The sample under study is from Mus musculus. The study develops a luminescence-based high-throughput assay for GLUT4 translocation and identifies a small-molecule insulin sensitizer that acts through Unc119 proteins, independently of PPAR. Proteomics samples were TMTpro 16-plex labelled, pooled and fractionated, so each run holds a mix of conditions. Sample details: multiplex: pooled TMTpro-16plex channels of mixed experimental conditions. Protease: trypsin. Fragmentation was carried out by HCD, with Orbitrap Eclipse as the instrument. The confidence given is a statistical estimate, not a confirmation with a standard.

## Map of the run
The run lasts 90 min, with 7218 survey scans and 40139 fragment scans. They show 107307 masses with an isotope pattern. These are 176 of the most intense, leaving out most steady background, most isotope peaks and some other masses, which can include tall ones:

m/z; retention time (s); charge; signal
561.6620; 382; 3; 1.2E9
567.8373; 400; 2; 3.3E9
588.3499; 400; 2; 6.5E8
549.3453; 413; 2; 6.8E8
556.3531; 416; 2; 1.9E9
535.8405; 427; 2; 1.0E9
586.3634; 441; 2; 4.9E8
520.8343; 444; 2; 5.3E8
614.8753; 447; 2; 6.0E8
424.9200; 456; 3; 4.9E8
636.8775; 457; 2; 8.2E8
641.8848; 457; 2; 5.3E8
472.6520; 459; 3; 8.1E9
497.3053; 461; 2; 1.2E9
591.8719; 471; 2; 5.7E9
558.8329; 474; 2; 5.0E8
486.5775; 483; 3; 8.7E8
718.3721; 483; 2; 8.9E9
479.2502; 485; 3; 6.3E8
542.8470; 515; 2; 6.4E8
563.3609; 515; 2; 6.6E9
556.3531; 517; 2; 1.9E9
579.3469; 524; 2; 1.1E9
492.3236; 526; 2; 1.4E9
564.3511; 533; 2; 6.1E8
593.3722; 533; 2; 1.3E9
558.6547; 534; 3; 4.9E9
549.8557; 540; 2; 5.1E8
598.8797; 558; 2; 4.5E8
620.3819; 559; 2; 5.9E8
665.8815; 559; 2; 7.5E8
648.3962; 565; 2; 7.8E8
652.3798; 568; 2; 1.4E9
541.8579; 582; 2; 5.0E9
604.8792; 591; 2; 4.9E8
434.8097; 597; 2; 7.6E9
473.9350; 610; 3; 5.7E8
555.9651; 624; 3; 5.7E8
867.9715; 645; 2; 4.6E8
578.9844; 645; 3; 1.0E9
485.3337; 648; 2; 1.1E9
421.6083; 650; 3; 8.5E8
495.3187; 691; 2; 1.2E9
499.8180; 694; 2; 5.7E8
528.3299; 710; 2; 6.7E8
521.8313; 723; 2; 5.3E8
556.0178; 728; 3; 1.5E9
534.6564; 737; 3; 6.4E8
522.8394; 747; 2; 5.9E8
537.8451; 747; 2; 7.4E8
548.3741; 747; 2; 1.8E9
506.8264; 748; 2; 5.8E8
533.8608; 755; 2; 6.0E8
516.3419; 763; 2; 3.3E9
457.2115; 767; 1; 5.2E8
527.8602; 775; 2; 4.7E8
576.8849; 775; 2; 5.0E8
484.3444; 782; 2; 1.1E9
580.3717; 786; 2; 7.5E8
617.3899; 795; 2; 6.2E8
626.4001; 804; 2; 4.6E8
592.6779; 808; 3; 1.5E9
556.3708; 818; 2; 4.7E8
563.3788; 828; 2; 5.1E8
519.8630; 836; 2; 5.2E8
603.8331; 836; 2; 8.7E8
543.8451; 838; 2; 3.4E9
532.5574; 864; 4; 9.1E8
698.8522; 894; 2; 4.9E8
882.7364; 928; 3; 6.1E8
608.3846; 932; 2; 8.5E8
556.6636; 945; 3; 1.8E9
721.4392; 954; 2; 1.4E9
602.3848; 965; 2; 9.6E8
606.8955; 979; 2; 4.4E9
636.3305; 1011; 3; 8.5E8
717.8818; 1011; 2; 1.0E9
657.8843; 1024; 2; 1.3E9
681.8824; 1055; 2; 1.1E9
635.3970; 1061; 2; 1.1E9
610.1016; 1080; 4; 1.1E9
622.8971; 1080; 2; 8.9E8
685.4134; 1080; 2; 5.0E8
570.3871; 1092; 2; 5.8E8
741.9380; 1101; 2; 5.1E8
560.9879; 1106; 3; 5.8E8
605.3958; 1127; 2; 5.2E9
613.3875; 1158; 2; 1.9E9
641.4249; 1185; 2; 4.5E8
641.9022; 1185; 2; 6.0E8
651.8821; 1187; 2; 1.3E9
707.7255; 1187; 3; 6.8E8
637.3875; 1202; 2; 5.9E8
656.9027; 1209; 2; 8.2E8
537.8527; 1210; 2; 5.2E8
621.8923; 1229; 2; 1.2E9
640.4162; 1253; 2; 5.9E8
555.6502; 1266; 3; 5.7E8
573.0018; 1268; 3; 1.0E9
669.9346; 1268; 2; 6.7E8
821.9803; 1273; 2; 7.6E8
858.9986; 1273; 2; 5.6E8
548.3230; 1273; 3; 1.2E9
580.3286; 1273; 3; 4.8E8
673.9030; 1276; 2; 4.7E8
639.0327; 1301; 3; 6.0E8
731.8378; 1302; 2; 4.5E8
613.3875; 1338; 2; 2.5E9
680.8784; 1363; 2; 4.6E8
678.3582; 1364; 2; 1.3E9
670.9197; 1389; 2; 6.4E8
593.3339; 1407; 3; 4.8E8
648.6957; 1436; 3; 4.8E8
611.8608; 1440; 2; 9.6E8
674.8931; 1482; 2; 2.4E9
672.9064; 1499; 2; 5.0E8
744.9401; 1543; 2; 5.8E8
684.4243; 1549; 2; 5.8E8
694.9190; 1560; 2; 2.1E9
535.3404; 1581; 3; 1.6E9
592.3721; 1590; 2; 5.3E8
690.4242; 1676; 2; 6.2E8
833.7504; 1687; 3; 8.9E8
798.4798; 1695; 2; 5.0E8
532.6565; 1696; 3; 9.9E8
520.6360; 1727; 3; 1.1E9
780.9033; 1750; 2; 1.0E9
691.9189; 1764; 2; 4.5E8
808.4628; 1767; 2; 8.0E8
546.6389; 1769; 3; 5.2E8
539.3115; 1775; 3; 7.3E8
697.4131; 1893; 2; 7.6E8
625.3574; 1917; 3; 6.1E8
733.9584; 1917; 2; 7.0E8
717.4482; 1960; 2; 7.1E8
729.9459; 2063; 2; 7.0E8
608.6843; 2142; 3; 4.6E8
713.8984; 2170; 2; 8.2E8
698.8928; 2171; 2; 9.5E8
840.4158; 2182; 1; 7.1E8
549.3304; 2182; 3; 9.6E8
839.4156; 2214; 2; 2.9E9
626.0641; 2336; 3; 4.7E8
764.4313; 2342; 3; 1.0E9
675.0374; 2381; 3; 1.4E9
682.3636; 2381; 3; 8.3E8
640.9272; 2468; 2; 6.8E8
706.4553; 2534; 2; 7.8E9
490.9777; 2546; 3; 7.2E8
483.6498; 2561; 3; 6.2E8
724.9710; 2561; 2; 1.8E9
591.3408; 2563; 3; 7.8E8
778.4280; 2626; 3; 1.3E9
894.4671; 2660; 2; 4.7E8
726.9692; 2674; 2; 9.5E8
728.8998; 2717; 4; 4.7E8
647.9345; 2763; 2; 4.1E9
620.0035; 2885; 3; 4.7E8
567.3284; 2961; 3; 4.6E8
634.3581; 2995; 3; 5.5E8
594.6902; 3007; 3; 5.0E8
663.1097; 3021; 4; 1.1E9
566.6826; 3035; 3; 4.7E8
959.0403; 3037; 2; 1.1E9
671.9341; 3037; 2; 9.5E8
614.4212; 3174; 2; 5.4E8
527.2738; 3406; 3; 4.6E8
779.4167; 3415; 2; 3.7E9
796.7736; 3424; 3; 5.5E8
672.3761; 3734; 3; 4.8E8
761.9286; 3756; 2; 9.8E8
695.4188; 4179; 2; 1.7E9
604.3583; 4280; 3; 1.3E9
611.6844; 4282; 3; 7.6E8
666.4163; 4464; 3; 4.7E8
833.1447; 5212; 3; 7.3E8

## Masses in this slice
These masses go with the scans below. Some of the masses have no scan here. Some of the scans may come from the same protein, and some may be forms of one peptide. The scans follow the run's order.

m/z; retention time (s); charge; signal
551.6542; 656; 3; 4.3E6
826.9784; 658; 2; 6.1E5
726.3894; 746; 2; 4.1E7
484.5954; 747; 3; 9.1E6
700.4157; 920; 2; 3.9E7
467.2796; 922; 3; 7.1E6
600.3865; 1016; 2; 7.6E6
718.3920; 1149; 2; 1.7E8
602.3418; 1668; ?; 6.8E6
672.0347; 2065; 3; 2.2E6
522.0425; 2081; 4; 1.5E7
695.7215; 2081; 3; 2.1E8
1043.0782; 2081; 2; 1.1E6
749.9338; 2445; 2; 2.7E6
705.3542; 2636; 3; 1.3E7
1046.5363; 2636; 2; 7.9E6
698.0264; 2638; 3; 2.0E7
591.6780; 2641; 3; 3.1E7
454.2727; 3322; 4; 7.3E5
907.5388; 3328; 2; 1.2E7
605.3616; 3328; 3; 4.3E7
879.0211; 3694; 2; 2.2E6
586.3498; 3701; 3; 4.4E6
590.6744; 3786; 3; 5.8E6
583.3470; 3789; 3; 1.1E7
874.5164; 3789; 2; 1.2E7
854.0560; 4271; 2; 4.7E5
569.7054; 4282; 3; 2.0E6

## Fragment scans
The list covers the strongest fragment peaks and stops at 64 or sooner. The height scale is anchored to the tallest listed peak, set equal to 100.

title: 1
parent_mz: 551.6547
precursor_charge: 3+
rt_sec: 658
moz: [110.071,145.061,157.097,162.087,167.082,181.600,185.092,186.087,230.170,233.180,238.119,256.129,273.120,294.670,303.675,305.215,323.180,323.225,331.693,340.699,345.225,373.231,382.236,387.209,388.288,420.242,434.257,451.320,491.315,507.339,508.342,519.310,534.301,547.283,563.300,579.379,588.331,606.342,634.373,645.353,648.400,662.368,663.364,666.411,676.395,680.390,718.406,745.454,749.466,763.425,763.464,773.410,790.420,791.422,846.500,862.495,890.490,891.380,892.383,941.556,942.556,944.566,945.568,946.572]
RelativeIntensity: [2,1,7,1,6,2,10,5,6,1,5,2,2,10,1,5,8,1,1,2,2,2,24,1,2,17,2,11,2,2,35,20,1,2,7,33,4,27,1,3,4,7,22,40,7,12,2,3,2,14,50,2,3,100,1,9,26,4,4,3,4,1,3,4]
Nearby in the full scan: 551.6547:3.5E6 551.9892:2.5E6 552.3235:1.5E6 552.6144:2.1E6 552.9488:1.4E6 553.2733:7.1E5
Best match: (+304.21)-DVSGQVPSAGK(+304.21) - confident, 99%
Protein: Chloride channel CLIC-like protein 1 (Clcc1, Q99LI2)
Annotation:
- y1, 451.320
- y2, 508.342
- y3, 579.379
- y4, 666.411
- y5, 763.464
- y5²⁺, 382.236
- b1, 420.242
- b2, 519.310
- b3, 606.342
- b4, 663.364
- b5, 791.422
- b6, 890.490
- y4-H2O, 648.400
- y5-H2O, 745.454
- y5-H2O²⁺, 373.231
- b3-H2O, 588.331
- b4-H2O, 645.353
- b5-H2O, 773.410
- a2, 491.315
- a5, 763.425
- a6, 862.495
- internal-SG, 145.061
- internal-PS-CO, 157.097
- internal-PS-H2O, 167.082
- internal-PS, 185.092
- internal-GQ, 186.087
- internal-PSA-H2O, 238.119
- internal-PSA, 256.129
- internal-SGQ, 273.120
- intact tag, 305.215
Probable second peptide in the scan: (+304.21)-EEVVGGDDSDGLR, charge 3, m/z 551.28; its peaks: y3 345.225, y5 547.283, b2 563.300, b3 662.368, y9 891.380

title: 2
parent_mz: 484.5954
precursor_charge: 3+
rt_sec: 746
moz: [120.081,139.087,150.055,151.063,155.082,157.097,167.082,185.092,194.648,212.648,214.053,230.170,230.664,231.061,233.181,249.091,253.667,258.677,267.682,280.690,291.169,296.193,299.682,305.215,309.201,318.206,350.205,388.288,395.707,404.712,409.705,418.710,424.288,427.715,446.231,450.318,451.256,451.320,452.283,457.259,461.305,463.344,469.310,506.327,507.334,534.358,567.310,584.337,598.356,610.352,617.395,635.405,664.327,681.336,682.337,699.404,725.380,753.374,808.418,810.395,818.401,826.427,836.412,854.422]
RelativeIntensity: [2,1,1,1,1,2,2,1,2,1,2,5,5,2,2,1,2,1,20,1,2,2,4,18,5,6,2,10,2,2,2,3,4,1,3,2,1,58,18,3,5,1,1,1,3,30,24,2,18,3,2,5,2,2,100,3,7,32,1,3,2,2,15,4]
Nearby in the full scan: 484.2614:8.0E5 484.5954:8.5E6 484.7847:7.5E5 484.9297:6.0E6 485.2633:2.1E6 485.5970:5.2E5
Best match: (+304.21)-FDDATM(+15.99)K(+304.21) - confident, 99%
Protein: Calponin-2 (Cnn2, Q08093)
Annotation:
- y1, 451.320
- y2, 598.356
- y2²⁺, 299.682
- y3, 699.404
- y3²⁺, 350.205
- b1, 452.283
- b2, 567.310
- b3, 682.337
- b4, 753.374
- b5, 854.422
- y2-CH4SO, 534.358
- y2-CH4SO²⁺, 267.682
- y2-NH3²⁺, 291.169
- y3-CH4SO, 635.405
- y3-CH4SO²⁺, 318.206
- b3-H2O, 664.327
- b5-H2O, 836.412
- a1, 424.288
- a4, 725.380
- a5, 826.427
- internal-DD, 231.061
- internal-TM(+15.99), 249.091
- immonium F, 120.081
- intact tag, 305.215

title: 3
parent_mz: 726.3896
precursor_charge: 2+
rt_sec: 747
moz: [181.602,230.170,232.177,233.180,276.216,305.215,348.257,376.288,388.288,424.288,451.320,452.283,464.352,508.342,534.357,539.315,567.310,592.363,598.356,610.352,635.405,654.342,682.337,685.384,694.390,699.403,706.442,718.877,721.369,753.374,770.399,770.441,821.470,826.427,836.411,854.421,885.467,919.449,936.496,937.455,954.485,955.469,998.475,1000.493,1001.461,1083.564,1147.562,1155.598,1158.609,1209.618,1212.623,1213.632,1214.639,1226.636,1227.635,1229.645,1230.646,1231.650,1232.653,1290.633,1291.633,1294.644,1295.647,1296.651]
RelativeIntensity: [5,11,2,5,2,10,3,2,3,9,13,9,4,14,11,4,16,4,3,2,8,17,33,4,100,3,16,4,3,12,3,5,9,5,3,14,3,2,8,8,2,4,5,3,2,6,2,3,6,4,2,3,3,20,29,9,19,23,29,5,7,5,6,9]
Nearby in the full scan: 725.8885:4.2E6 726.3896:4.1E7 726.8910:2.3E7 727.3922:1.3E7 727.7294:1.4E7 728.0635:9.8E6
The same neutral mass as scan 2, in a different charge state and at about the same time. The peaks in common include scan 2's b1, b2, b3, b4, b5, y1, y2 and y3.
Best match: (+304.21)-FDDATM(+15.99)K(+304.21) - confident, 99%
Protein: Calponin-2 (Cnn2, Q08093)
Annotation:
- y1, 451.320
- y2, 598.356
- y3, 699.403
- y4, 770.441
- y5, 885.467
- y6, 1000.493
- b1, 452.283
- b2, 567.310
- b3, 682.337
- b4, 753.374
- b5, 854.421
- b6, 1001.461
- y2-CH4SO, 534.357
- y3-CH4SO, 635.405
- y4-CH4SO, 706.442
- y5-CH4SO, 821.470
- y6-CH4SO, 936.496
- b5-H2O, 836.411
- b6-CH4SO, 937.455
- a1, 424.288
- a2, 539.315
- a3, 654.342
- a5, 826.427
- precursor-CH4SO²⁺, 694.390
- intact tag, 305.215

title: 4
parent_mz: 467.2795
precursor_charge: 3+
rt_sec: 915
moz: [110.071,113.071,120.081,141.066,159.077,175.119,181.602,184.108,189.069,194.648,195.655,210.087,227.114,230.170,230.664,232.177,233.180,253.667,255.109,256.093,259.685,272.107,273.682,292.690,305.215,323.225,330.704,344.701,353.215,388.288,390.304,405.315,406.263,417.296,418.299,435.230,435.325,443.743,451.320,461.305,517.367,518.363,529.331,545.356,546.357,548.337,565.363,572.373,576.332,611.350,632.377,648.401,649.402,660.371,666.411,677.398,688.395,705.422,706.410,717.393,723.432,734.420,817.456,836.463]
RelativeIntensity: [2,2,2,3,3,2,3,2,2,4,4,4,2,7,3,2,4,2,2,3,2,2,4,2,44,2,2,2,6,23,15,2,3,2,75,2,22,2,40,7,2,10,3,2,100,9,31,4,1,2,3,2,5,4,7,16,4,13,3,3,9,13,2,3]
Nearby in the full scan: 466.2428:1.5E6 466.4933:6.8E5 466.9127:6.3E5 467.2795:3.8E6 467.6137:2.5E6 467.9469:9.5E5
Best match: (+304.21)-LQMGTNK(+304.21) - confident, 99%
Protein: Calponin-2 (Cnn2, Q08093) (or a close relative)
Annotation:
- y1, 451.320
- y2, 565.363
- y3, 666.411
- y4, 723.432
- b1, 418.299
- b2, 546.357
- b3, 677.398
- b4, 734.420
- y2-NH3, 548.337
- y3-H2O, 648.401
- y4-H2O, 705.422
- y4-NH3, 706.410
- y4-H2O²⁺, 353.215
- y5-H2O, 836.463
- b2-NH3, 529.331
- b3-NH3, 660.371
- b4-NH3, 717.393
- b5-H2O, 817.456
- a1, 390.304
- a2, 518.363
- a3, 649.402
- internal-GT-H2O, 141.066
- internal-GT, 159.077
- internal-MG, 189.069
- intact tag, 305.215

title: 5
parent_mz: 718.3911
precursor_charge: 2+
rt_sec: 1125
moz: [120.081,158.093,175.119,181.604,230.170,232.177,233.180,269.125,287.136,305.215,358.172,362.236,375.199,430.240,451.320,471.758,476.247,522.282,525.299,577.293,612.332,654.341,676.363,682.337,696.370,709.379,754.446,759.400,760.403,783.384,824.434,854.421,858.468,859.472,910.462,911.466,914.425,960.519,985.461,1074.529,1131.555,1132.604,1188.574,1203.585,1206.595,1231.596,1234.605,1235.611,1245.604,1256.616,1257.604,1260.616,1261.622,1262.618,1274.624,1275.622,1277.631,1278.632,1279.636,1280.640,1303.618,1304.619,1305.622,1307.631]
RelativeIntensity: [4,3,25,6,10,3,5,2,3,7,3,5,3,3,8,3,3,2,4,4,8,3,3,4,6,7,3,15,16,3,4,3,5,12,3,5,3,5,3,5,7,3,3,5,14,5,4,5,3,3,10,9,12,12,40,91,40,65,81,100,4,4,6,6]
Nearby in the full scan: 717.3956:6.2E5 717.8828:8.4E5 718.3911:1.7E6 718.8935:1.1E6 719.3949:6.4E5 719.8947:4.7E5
Best match: not identified

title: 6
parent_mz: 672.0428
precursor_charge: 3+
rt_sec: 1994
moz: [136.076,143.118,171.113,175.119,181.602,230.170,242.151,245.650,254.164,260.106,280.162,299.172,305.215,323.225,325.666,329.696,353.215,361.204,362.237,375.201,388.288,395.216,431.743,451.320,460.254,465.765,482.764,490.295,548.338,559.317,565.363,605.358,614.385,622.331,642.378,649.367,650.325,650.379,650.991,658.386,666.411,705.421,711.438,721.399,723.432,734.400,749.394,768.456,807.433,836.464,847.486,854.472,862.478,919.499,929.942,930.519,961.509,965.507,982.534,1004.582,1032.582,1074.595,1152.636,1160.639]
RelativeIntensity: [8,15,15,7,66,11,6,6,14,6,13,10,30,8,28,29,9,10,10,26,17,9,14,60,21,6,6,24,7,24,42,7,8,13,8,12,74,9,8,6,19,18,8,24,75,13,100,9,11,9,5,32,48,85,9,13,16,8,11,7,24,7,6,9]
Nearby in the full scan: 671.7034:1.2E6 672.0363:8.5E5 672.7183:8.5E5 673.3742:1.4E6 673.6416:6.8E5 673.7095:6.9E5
Relative to scan 4, the neutral mass is about 614.29 Da heavier. Shared peaks include scan 4's y1, y2, y3 and y4. Shifted by that mass: that scan's b1 to 1032.582 (b7 here), b2 to 1160.639 (b8 here).
Best match: (+304.21)-GQC(+57.02)VIGLQMGTNK(+304.21) - confident, 99%
Protein: Calponin-2 (Cnn2, Q08093)
Annotation:
- y1, 451.320
- y2, 565.363
- y3, 666.411
- y4, 723.432
- y5, 854.472
- y6, 982.534
- y8, 1152.636
- b1, 362.237
- b2, 490.295
- b3, 650.325
- b4, 749.394
- b5, 862.478
- b6, 919.499
- b7, 1032.582
- b8, 1160.639
- y2-NH3, 548.338
- y4-H2O, 705.421
- y4-H2O²⁺, 353.215
- y5-H2O, 836.464
- y6-NH3, 965.507
- y6-H2O²⁺, 482.764
- a3, 622.331
- a4, 721.399
- a7, 1004.582
- internal-IG-CO, 143.118
- internal-IG, 171.113
- internal-LQ, 242.151
- internal-C(+57.02)V, 260.106
- internal-GLQ, 299.172
- intact tag, 305.215

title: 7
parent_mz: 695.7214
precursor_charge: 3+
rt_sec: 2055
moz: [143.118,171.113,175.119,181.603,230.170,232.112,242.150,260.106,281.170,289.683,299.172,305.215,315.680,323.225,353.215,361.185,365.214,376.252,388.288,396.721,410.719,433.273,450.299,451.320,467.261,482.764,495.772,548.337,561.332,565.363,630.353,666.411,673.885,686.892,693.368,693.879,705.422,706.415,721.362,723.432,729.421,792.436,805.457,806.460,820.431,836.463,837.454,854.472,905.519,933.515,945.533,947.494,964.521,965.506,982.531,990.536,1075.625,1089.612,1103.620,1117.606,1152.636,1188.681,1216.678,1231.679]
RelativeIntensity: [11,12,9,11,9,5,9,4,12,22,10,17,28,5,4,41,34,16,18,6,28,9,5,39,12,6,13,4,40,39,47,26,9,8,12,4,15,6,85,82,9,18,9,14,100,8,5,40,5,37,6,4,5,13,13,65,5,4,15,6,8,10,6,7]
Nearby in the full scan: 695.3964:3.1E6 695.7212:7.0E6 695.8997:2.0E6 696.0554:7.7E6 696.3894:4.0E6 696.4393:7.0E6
Relative to scan 6, this peptide measures about 71.04 Da heavier. Recurring here: that scan's y1, y2, y3, y4, y5, y6 and y8. Moved by the same mass: that scan's b1 to 433.273 (b2 here), b2 to 561.332 (b3 here), b3 to 721.362 (b4 here), b4 to 820.431 (b5 here), b5 to 933.515 (b6 here).
Best match: (+304.21)-AGQC(+57.02)VIGLQMGTNK(+304.21) - confident, 99%
Protein: Calponin-2 (Cnn2, Q08093)
Annotation:
- y1, 451.320
- y2, 565.363
- y3, 666.411
- y4, 723.432
- y5, 854.472
- y6, 982.531
- y8, 1152.636
- b1, 376.252
- b2, 433.273
- b3, 561.332
- b4, 721.362
- b5, 820.431
- b6, 933.515
- b7, 990.536
- b8, 1103.620
- b9, 1231.679
- y2-NH3, 548.337
- y4-H2O, 705.422
- y4-H2O²⁺, 353.215
- y5-H2O, 836.463
- y5-NH3, 837.454
- y6-H2O, 964.521
- y6-NH3, 965.506
- y6-H2O²⁺, 482.764
- a4, 693.368
- a5, 792.436
- a6, 905.519
- a8, 1075.625
- internal-IG-CO, 143.118
- internal-IG, 171.113
- internal-C(+57.02)V-CO, 232.112
- internal-LQ, 242.150
- internal-C(+57.02)V, 260.106
- internal-GLQ, 299.172
- intact tag, 305.215

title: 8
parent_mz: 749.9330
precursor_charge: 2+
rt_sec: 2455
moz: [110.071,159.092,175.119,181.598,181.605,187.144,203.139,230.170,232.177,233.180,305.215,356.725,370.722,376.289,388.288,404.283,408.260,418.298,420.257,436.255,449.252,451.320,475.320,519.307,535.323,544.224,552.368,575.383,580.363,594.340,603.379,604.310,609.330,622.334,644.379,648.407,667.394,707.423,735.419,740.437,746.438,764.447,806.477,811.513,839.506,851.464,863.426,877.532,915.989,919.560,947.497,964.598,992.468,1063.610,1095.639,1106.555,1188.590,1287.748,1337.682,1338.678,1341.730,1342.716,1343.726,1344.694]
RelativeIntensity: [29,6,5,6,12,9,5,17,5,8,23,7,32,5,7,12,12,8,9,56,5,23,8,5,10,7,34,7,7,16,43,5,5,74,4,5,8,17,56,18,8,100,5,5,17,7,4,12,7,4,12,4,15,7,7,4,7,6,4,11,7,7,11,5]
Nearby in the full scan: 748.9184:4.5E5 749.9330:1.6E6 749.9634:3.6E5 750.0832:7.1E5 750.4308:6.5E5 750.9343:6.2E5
Best match: (+304.21)-MWIPDTK(+304.21) - confident, 99%
Protein: DDB1- and CUL4-associated factor 7 (Dcaf7, P61963)
Annotation:
- y1, 451.320
- y2, 552.368
- y3, 667.394
- y4, 764.447
- y5, 877.532
- y6, 1063.610
- b1, 436.255
- b2, 622.334
- b3, 735.419
- b5, 947.497
- y4-H2O, 746.438
- a1, 408.260
- a2, 594.340
- a3, 707.423
- immonium W, 159.092
- intact tag, 305.215

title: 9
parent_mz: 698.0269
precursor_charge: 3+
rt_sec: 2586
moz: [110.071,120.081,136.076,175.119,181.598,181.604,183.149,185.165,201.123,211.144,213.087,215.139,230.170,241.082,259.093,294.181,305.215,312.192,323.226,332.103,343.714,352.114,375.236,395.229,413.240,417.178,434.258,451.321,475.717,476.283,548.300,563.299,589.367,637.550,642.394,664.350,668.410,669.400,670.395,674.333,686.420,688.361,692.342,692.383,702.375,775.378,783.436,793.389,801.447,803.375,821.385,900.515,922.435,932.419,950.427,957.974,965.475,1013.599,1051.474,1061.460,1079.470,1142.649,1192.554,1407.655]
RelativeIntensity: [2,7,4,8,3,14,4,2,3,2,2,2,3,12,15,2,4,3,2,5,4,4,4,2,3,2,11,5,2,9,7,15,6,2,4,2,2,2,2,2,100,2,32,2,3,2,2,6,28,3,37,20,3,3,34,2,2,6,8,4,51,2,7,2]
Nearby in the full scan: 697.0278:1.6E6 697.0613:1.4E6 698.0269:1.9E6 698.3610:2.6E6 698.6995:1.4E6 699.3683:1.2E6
Best match: (+304.21)-EEEEEELVDPLTTVR - confident, 99%
Protein: Cytochrome b-c1 complex subunit 6, mitochondrial (Uqcrh, P99028)
Annotation:
- y1, 175.119
- y3, 375.236
- y4, 476.283
- y5, 589.367
- y6, 686.420
- y6²⁺, 343.714
- y7, 801.447
- y8, 900.515
- y9, 1013.599
- y10, 1142.649
- b1, 434.258
- b2, 563.299
- b3, 692.342
- b4, 821.385
- b5, 950.427
- b6, 1079.470
- b7, 1192.554
- y6-H2O, 668.410
- y7-H2O, 783.436
- b3-H2O, 674.333
- b4-H2O, 803.375
- b5-H2O, 932.419
- b6-H2O, 1061.460
- a3, 664.350
- a4, 793.389
- a5, 922.435
- a6, 1051.474
- internal-PL-CO, 183.149
- internal-TV, 201.123
- internal-PL, 211.144
- internal-DP, 213.087
- internal-LT, 215.139
- internal-EE-H2O, 241.082
- internal-EE, 259.093
- internal-PLT-H2O, 294.181
- internal-PLT, 312.192
- internal-PLTT, 413.240
- intact tag, 305.215

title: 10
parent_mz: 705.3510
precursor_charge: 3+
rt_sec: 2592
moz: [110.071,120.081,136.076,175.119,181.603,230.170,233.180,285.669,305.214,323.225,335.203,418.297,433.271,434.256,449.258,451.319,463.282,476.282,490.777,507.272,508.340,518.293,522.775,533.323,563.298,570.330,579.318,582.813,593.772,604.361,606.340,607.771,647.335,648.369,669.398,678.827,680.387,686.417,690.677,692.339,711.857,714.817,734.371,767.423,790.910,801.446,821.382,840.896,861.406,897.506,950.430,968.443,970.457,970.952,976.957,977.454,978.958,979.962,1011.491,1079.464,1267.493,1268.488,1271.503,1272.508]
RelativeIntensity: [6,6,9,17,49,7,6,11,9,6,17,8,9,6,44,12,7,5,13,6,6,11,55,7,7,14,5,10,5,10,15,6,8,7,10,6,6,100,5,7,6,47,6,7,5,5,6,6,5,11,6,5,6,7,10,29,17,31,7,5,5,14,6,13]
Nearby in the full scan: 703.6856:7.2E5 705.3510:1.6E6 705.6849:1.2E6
Best match: none found

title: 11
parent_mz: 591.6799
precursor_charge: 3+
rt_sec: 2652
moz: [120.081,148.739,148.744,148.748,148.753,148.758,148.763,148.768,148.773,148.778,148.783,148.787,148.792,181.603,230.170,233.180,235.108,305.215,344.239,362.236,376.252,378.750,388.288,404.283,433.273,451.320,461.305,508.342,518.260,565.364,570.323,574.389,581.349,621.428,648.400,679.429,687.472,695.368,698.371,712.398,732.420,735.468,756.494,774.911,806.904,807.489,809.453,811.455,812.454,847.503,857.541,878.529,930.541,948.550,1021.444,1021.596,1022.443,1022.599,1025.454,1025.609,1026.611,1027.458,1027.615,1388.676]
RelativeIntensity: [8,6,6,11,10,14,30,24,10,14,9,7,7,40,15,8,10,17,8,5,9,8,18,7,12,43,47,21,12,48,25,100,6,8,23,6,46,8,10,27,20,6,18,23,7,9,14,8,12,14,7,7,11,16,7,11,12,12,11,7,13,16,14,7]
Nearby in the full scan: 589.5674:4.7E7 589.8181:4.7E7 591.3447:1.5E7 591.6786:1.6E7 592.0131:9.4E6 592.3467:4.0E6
Best match: (+304.21)-GVILC(+57.02)TLM(+15.99)NK(+304.21) - confident, 99%
Protein: Calponin-2 (Cnn2, Q08093)
Annotation:
- y1, 451.320
- y2, 565.364
- y3, 712.398
- b1, 362.236
- b2, 461.305
- b3, 574.389
- b4, 687.472
- b5, 847.503
- b6, 948.550
- y3-CH4SO, 648.400
- y3-NH3, 695.368
- b6-H2O, 930.541
- intact tag, 305.215

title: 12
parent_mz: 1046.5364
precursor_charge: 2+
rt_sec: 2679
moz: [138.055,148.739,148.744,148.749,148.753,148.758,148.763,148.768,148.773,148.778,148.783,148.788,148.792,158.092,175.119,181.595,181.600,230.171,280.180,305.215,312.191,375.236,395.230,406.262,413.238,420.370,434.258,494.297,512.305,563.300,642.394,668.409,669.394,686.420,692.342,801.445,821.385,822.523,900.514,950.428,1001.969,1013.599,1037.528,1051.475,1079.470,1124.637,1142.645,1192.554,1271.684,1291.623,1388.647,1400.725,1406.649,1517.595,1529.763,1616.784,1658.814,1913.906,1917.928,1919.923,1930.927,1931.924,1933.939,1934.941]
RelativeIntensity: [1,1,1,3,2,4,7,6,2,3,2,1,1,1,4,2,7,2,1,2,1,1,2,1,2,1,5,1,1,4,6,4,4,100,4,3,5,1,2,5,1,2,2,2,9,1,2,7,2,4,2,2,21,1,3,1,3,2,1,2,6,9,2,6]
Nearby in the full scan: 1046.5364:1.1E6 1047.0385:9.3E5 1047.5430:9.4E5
The same neutral mass as scan 9, at another charge, but 2 min later. Shared peaks include scan 9's b7, y1, y3, y6, y7, y8, y9 and y10.
Best match: (+304.21)-EEEEEELVDPLTTVR - confident, 99%
Protein: Cytochrome b-c1 complex subunit 6, mitochondrial (Uqcrh, P99028)
Annotation:
- y1, 175.119
- y3, 375.236
- y6, 686.420
- y7, 801.445
- y8, 900.514
- y9, 1013.599
- y10, 1142.645
- y11, 1271.684
- y12, 1400.725
- y13, 1529.763
- y14, 1658.814
- b1, 434.258
- b2, 563.300
- b3, 692.342
- b4, 821.385
- b5, 950.428
- b6, 1079.470
- b7, 1192.554
- b8, 1291.623
- b9, 1406.649
- b11, 1616.784
- y1-NH3, 158.092
- y6-H2O, 668.409
- y6-NH3, 669.394
- y10-H2O, 1124.637
- b9-H2O, 1388.647
- a1, 406.262
- a6, 1051.475
- precursor-H2O²⁺, 1037.528
- internal-PLT, 312.191
- internal-PLTT, 413.238
- internal-PLTTV, 512.305
- intact tag, 305.215

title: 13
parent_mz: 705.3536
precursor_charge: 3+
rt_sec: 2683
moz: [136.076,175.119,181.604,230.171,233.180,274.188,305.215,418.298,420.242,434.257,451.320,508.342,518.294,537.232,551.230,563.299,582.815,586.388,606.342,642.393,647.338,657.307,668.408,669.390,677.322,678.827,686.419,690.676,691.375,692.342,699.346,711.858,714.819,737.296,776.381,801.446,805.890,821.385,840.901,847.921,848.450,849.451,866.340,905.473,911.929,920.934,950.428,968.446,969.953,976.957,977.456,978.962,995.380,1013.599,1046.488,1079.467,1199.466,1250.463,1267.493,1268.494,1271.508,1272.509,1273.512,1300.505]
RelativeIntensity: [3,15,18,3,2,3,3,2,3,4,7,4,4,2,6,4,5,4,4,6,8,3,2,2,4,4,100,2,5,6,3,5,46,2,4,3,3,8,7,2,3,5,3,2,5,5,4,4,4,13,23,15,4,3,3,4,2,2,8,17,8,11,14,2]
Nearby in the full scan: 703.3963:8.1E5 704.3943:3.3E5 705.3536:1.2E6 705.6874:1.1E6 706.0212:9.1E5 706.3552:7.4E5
Relative to scan 9, this peptide measures about 21.98 Da heavier. Shared peaks include scan 9's b2, b3, b4, b5, y1, y6, y7 and y9.
Best match: (+304.21)-EEEEEELVDPLTTVR with a sodium ion in place of a proton (+21.982 Da) (unlocalised) - probable, 90%
Protein: Cytochrome b-c1 complex subunit 6, mitochondrial (Uqcrh, P99028)
Annotation:
- y1, 175.119
- y2, 274.188
- y6, 686.419
- y7, 801.446
- y9, 1013.599
- y10²⁺, 582.815
- y11²⁺, 647.338
- y12²⁺, 711.858
- y13²⁺, 776.381
- y14²⁺, 840.901
- b1, 434.257
- b2, 563.299
- b3, 692.342
- b4, 821.385
- b5, 950.428
- y6-H2O, 668.408
- y6-NH3, 669.390
- precursor-H2O³⁺, 699.346
- intact tag, 305.215

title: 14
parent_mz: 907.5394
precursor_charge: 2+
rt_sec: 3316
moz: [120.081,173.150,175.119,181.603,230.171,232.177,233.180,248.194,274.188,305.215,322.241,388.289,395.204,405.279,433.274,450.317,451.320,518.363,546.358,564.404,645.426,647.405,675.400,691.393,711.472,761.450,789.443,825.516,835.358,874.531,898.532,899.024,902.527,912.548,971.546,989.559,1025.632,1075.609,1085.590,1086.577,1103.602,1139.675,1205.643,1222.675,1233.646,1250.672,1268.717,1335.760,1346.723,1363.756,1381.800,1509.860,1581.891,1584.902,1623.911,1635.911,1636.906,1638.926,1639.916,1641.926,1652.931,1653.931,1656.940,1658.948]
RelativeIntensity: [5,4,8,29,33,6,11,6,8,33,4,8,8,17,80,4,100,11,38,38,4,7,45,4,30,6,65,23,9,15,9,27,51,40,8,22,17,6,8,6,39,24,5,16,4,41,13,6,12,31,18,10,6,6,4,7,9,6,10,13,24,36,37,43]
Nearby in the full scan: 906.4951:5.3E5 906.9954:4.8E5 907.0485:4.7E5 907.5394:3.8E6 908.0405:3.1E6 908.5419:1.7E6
Best match: (+304.21)-QLENLSNFIK(+304.21) - confident, 99%
Protein: Calponin-2 (Cnn2, Q08093)
Annotation:
- y1, 451.320
- y2, 564.404
- y3, 711.472
- y4, 825.516
- y5, 912.548
- y6, 1025.632
- y7, 1139.675
- y8, 1268.717
- y9, 1381.800
- b1, 433.274
- b2, 546.358
- b3, 675.400
- b4, 789.443
- b5, 902.527
- b6, 989.559
- b7, 1103.602
- b8, 1250.672
- b9, 1363.756
- b6-H2O, 971.546
- b7-H2O, 1085.590
- b7-NH3, 1086.577
- b8-NH3, 1233.646
- b9-NH3, 1346.723
- a1, 405.279
- a2, 518.363
- a3, 647.405
- a4, 761.450
- a5, 874.531
- a7, 1075.609
- a8, 1222.675
- a9, 1335.760
- precursor-H2O²⁺, 898.532
- precursor-NH3²⁺, 899.024
- immonium F, 120.081
- intact tag, 305.215

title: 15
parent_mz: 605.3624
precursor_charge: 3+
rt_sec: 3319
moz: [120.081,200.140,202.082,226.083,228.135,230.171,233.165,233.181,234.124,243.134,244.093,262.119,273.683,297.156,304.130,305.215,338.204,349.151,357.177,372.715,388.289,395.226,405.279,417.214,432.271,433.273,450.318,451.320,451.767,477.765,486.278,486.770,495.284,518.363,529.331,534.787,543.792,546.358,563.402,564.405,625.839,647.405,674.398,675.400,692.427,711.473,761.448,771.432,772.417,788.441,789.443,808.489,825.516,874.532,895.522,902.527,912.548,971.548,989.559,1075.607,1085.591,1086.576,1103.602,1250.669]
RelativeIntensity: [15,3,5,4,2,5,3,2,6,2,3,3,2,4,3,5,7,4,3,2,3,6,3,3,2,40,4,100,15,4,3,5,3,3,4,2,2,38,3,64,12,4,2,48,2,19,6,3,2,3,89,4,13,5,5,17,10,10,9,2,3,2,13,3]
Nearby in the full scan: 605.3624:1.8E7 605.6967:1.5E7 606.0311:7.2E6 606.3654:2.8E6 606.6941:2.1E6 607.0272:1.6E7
Same neutral mass as scan 14, at another charge and at about the same time. The peaks in common include that scan's b6, b7, b8, y1, y2, y3, y4 and y5.
Best match: (+304.21)-QLENLSNFIK(+304.21) - confident, 99%
Protein: Calponin-2 (Cnn2, Q08093)
Annotation:
- y1, 451.320
- y2, 564.405
- y3, 711.473
- y4, 825.516
- y5, 912.548
- b1, 433.273
- b2, 546.358
- b3, 675.400
- b4, 789.443
- b5, 902.527
- b6, 989.559
- b7, 1103.602
- b8, 1250.669
- y4-NH3, 808.489
- y5-NH3, 895.522
- b2-NH3, 529.331
- b4-H2O, 771.432
- b4-NH3, 772.417
- b6-H2O, 971.548
- b7-H2O, 1085.591
- b7-NH3, 1086.576
- a1, 405.279
- a2, 518.363
- a3, 647.405
- a4, 761.448
- a5, 874.532
- a7, 1075.607
- internal-NL-CO, 200.140
- internal-SN, 202.082
- internal-EN-H2O, 226.083
- internal-NL, 228.135
- internal-NF-CO, 234.124
- internal-LE, 243.134
- internal-EN, 244.093
- internal-NF, 262.119
- internal-SNF, 349.151
- internal-LEN, 357.177
- immonium F, 120.081
- intact tag, 305.215

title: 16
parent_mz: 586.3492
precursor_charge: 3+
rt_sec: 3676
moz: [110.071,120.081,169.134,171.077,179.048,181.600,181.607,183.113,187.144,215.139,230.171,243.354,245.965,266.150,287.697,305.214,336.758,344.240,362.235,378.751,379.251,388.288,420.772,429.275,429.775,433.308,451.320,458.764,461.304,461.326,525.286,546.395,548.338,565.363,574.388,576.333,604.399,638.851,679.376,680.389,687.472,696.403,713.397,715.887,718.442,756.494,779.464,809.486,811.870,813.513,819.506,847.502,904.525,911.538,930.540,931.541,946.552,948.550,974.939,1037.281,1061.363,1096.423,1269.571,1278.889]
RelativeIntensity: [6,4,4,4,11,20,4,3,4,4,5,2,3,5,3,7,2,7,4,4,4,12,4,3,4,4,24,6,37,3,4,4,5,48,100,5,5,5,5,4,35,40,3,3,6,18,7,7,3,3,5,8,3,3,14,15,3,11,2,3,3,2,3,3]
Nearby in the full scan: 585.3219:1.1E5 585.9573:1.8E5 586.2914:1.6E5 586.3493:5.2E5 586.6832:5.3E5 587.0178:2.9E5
Relative to scan 11, this peptide measures about 15.99 Da lighter. Recurring here: that scan's b1, b2, b3, b4, b5, b6, y1 and y2. Shifted by that mass: that scan's y3 to 696.403.
Best match: (+304.21)-GVILC(+57.02)TLMNK(+304.21) - confident, 99%
Protein: Calponin-2 (Cnn2, Q08093)
Annotation:
- y1, 451.320
- y2, 565.363
- y3, 696.403
- y4, 809.486
- b1, 362.235
- b2, 461.304
- b3, 574.388
- b4, 687.472
- b5, 847.502
- b6, 948.550
- y2-NH3, 548.338
- y3-NH3, 679.376
- b6-H2O, 930.540
- a2, 433.308
- a3, 546.395
- a5, 819.506
- internal-TL-CO, 187.144
- internal-TL, 215.139
- intact tag, 305.214
- b6-H2O+i, 931.541

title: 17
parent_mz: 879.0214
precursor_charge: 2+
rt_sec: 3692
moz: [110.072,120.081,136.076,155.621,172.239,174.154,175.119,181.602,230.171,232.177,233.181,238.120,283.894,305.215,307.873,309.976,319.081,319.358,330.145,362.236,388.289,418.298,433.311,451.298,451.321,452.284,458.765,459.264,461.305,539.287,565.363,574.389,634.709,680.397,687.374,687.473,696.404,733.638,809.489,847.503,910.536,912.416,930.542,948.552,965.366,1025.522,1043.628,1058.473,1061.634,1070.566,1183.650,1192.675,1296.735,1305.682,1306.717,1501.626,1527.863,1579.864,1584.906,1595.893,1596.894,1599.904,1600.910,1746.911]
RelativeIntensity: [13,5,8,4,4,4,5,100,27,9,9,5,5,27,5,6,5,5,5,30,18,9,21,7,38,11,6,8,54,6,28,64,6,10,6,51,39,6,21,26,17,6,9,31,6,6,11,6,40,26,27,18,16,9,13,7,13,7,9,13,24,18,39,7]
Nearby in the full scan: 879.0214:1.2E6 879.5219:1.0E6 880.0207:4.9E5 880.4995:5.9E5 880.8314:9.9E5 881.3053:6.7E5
Same neutral mass as scan 16, in a different charge state and at about the same time. Shared peaks include scan 16's b3, b4, b5, b6, y1, y2, y3 and y4.
Best match: (+304.21)-GVILC(+57.02)TLMNK(+304.21) - confident, 99%
Protein: Calponin-2 (Cnn2, Q08093)
Annotation:
- y1, 451.321
- y2, 565.363
- y3, 696.404
- y4, 809.489
- y5, 910.536
- y6, 1070.566
- y7, 1183.650
- y8, 1296.735
- b1, 362.236
- b2, 461.305
- b3, 574.389
- b4, 687.473
- b5, 847.503
- b6, 948.552
- b7, 1061.634
- b8, 1192.675
- b9, 1306.717
- b6-H2O, 930.542
- b7-H2O, 1043.628
- a2, 433.311
- intact tag, 305.215

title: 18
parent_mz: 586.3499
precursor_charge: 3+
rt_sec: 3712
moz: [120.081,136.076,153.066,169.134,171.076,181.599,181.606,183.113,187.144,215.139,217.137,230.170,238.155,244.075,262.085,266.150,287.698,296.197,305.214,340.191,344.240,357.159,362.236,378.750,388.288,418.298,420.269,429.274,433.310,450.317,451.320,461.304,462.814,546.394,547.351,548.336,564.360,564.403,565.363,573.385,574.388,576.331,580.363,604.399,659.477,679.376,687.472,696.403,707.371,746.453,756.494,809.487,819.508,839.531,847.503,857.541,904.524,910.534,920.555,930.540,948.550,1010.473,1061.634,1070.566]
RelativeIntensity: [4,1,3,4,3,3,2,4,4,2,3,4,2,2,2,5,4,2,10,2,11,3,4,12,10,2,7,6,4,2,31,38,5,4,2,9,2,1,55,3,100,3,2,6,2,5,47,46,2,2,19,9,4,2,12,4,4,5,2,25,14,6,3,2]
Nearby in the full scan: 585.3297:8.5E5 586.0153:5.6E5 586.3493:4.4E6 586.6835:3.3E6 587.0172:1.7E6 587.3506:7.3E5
Same neutral mass as scan 17, at another charge and at about the same time. Shared peaks include scan 17's b6, b7, y1, y2, y3, y4, y5 and y6.
Best match: (+304.21)-GVILC(+57.02)TLMNK(+304.21) - confident, 99%
Protein: Calponin-2 (Cnn2, Q08093)
Annotation:
- y1, 451.320
- y2, 565.363
- y3, 696.403
- y4, 809.487
- y5, 910.534
- y6, 1070.566
- b1, 362.236
- b2, 461.304
- b3, 574.388
- b4, 687.472
- b5, 847.503
- b6, 948.550
- b7, 1061.634
- y2-H2O, 547.351
- y2-NH3, 548.336
- y3-NH3, 679.376
- y3-NH3²⁺, 340.191
- b6-H2O, 930.540
- a2, 433.310
- a3, 546.394
- a4, 659.477
- a5, 819.508
- a6, 920.555
- internal-TL-CO, 187.144
- internal-TL, 215.139
- internal-C(+57.02)T-H2O, 244.075
- internal-C(+57.02)T, 262.085
- intact tag, 305.214

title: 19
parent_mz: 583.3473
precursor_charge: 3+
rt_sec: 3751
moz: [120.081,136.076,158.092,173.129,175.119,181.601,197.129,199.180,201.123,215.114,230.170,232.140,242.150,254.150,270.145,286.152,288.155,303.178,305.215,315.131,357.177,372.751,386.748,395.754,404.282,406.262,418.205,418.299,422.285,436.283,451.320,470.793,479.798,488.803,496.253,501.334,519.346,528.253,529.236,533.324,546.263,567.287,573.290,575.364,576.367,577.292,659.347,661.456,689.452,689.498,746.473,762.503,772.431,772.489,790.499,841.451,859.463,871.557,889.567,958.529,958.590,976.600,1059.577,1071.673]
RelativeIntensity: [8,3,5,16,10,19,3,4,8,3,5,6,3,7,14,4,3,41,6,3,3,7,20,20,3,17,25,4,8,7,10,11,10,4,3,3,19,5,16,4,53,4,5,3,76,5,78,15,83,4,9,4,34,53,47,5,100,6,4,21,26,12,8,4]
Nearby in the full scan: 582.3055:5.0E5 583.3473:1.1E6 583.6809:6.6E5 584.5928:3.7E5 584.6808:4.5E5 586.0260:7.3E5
Best match: (+304.21)-TLGLTVSLIQDAGR - confident, 99%
Protein: Peptidyl-tRNA hydrolase 2, mitochondrial (Ptrh2, Q8R2Y8)
Annotation:
- y1, 175.119
- y2, 232.140
- y3, 303.178
- y4, 418.205
- y5, 546.263
- y6, 659.347
- y7, 772.431
- y8, 859.463
- y9, 958.529
- y10, 1059.577
- b1, 406.262
- b2, 519.346
- b3, 576.367
- b4, 689.452
- b5, 790.499
- b6, 889.567
- b7, 976.600
- y1-NH3, 158.092
- y2-NH3, 215.114
- y3-NH3, 286.152
- y5-H2O, 528.253
- y5-NH3, 529.236
- y8-H2O, 841.451
- b2-H2O, 501.334
- b5-H2O, 772.489
- b6-H2O, 871.557
- b7-H2O, 958.590
- b8-H2O, 1071.673
- a4, 661.456
- a5, 762.503
- internal-TV-CO, 173.129
- internal-TV, 201.123
- internal-IQ, 242.150
- internal-TVS-H2O, 270.145
- internal-TVS, 288.155
- internal-QDA, 315.131
- internal-IQD, 357.177
- intact tag, 305.215

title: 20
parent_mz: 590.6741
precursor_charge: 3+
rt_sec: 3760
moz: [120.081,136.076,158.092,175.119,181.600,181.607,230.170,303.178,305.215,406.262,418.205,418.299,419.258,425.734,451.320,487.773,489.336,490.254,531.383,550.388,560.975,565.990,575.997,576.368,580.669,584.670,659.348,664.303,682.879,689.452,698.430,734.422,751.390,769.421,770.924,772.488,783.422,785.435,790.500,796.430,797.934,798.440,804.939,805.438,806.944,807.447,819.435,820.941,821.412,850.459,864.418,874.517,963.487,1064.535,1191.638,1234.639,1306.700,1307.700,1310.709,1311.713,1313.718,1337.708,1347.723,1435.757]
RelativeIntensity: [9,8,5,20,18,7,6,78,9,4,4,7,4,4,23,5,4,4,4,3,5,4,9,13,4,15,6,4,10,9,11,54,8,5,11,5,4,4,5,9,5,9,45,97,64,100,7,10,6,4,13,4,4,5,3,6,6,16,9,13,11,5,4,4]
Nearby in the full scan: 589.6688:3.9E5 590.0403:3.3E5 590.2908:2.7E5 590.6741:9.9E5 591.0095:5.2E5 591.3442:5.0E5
Best match: not identified

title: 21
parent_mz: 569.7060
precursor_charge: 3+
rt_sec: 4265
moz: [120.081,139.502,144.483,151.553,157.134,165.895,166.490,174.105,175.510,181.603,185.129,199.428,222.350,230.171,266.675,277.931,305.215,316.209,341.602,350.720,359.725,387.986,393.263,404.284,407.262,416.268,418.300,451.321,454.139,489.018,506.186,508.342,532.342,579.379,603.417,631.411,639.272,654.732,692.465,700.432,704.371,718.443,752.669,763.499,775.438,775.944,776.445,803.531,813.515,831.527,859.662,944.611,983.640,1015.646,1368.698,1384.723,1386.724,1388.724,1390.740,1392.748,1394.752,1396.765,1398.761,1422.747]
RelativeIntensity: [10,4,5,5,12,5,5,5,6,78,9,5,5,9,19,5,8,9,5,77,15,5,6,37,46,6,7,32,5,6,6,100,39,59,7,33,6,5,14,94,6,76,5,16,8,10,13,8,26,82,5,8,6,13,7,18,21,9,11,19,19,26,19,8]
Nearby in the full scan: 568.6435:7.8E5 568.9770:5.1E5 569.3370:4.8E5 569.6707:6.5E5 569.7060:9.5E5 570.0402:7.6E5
Best match: (+304.21)-VQVSLLALAGK(+304.21) - confident, 99%
Protein: Calponin-2 (Cnn2, Q08093)
Annotation:
- y1, 451.321
- y2, 508.342
- y3, 579.379
- y4, 692.465
- y5, 763.499
- b1, 404.284
- b2, 532.342
- b3, 631.411
- b4, 718.443
- b5, 831.527
- b6, 944.611
- b7, 1015.646
- b4-H2O, 700.432
- b5-H2O, 813.515
- a3, 603.417
- a5, 803.531
- internal-LA-CO, 157.134
- internal-LA, 185.129
- intact tag, 305.215

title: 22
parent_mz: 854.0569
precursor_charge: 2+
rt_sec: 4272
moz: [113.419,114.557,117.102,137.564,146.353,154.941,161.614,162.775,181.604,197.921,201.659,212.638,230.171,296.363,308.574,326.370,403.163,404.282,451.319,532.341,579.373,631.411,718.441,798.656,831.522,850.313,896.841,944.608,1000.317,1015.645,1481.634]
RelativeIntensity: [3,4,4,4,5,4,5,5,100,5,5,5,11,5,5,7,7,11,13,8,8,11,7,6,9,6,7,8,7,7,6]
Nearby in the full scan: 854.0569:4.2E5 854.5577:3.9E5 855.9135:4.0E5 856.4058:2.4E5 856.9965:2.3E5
Same neutral mass as scan 21, in a different charge state and at about the same time. Shared peaks include that scan's b2, b3, b4, b5, b6, b7, y1 and y3.
Best match: (+304.21)-VQVSLLALAGK(+304.21) - confident, 99%
Protein: Calponin-2 (Cnn2, Q08093)
Annotation:
- y1, 451.319
- y3, 579.373
- b1, 404.282
- b2, 532.341
- b3, 631.411
- b4, 718.441
- b5, 831.522
- b6, 944.608
- b7, 1015.645

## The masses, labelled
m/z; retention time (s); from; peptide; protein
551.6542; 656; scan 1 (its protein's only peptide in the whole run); (+304.21)-DVSGQVPSAGK(+304.21); Clcc1 (rests on one peptide)
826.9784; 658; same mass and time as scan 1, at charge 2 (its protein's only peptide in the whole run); (+304.21)-DVSGQVPSAGK(+304.21); Clcc1 (rests on one peptide)
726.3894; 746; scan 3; (+304.21)-FDDATM(+15.99)K(+304.21); Cnn2
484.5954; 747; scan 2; (+304.21)-FDDATM(+15.99)K(+304.21); Cnn2
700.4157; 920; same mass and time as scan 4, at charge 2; (+304.21)-LQMGTNK(+304.21); Cnn2 (or a close relative)
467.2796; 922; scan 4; (+304.21)-LQMGTNK(+304.21); Cnn2 (or a close relative)
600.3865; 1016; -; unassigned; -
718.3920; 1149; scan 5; unassigned; -
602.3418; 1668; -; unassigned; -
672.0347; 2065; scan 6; (+304.21)-GQC(+57.02)VIGLQMGTNK(+304.21); Cnn2
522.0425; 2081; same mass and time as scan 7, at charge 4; (+304.21)-AGQC(+57.02)VIGLQMGTNK(+304.21); Cnn2
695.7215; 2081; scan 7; (+304.21)-AGQC(+57.02)VIGLQMGTNK(+304.21); Cnn2
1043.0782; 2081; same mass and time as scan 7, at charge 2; (+304.21)-AGQC(+57.02)VIGLQMGTNK(+304.21); Cnn2
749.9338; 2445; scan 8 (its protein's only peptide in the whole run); (+304.21)-MWIPDTK(+304.21); Dcaf7 (rests on one peptide)
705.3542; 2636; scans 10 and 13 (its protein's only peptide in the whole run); (+304.21)-EEEEEELVDPLTTVR + a sodium ion in place of a proton (+21.982 Da) (site open); Uqcrh (rests on one peptide)
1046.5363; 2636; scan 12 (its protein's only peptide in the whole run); (+304.21)-EEEEEELVDPLTTVR; Uqcrh (rests on one peptide)
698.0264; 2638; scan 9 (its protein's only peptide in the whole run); (+304.21)-EEEEEELVDPLTTVR; Uqcrh (rests on one peptide)
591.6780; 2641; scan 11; (+304.21)-GVILC(+57.02)TLM(+15.99)NK(+304.21); Cnn2
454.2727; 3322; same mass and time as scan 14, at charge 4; (+304.21)-QLENLSNFIK(+304.21); Cnn2
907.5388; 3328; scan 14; (+304.21)-QLENLSNFIK(+304.21); Cnn2
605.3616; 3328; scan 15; (+304.21)-QLENLSNFIK(+304.21); Cnn2
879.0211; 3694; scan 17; (+304.21)-GVILC(+57.02)TLMNK(+304.21); Cnn2
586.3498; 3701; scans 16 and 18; (+304.21)-GVILC(+57.02)TLMNK(+304.21); Cnn2
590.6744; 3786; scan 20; unassigned; -
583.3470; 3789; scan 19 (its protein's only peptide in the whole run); (+304.21)-TLGLTVSLIQDAGR; Ptrh2 (rests on one peptide)
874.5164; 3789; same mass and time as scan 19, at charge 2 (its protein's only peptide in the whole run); (+304.21)-TLGLTVSLIQDAGR; Ptrh2 (rests on one peptide)
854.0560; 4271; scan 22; (+304.21)-VQVSLLALAGK(+304.21); Cnn2
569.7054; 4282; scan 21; (+304.21)-VQVSLLALAGK(+304.21); Cnn2

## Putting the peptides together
- Scans 2, 3, 4, 6, 7, 11, 14, 15, 16, 17, 18, 21 and 22: 7 peptides of Calponin-2 (Cnn2, Q08093). These scans cover residues 57-66, 84-93, 120-130 and 154-174 of its 305 residues. 1 of the peptides could also come from a close relative.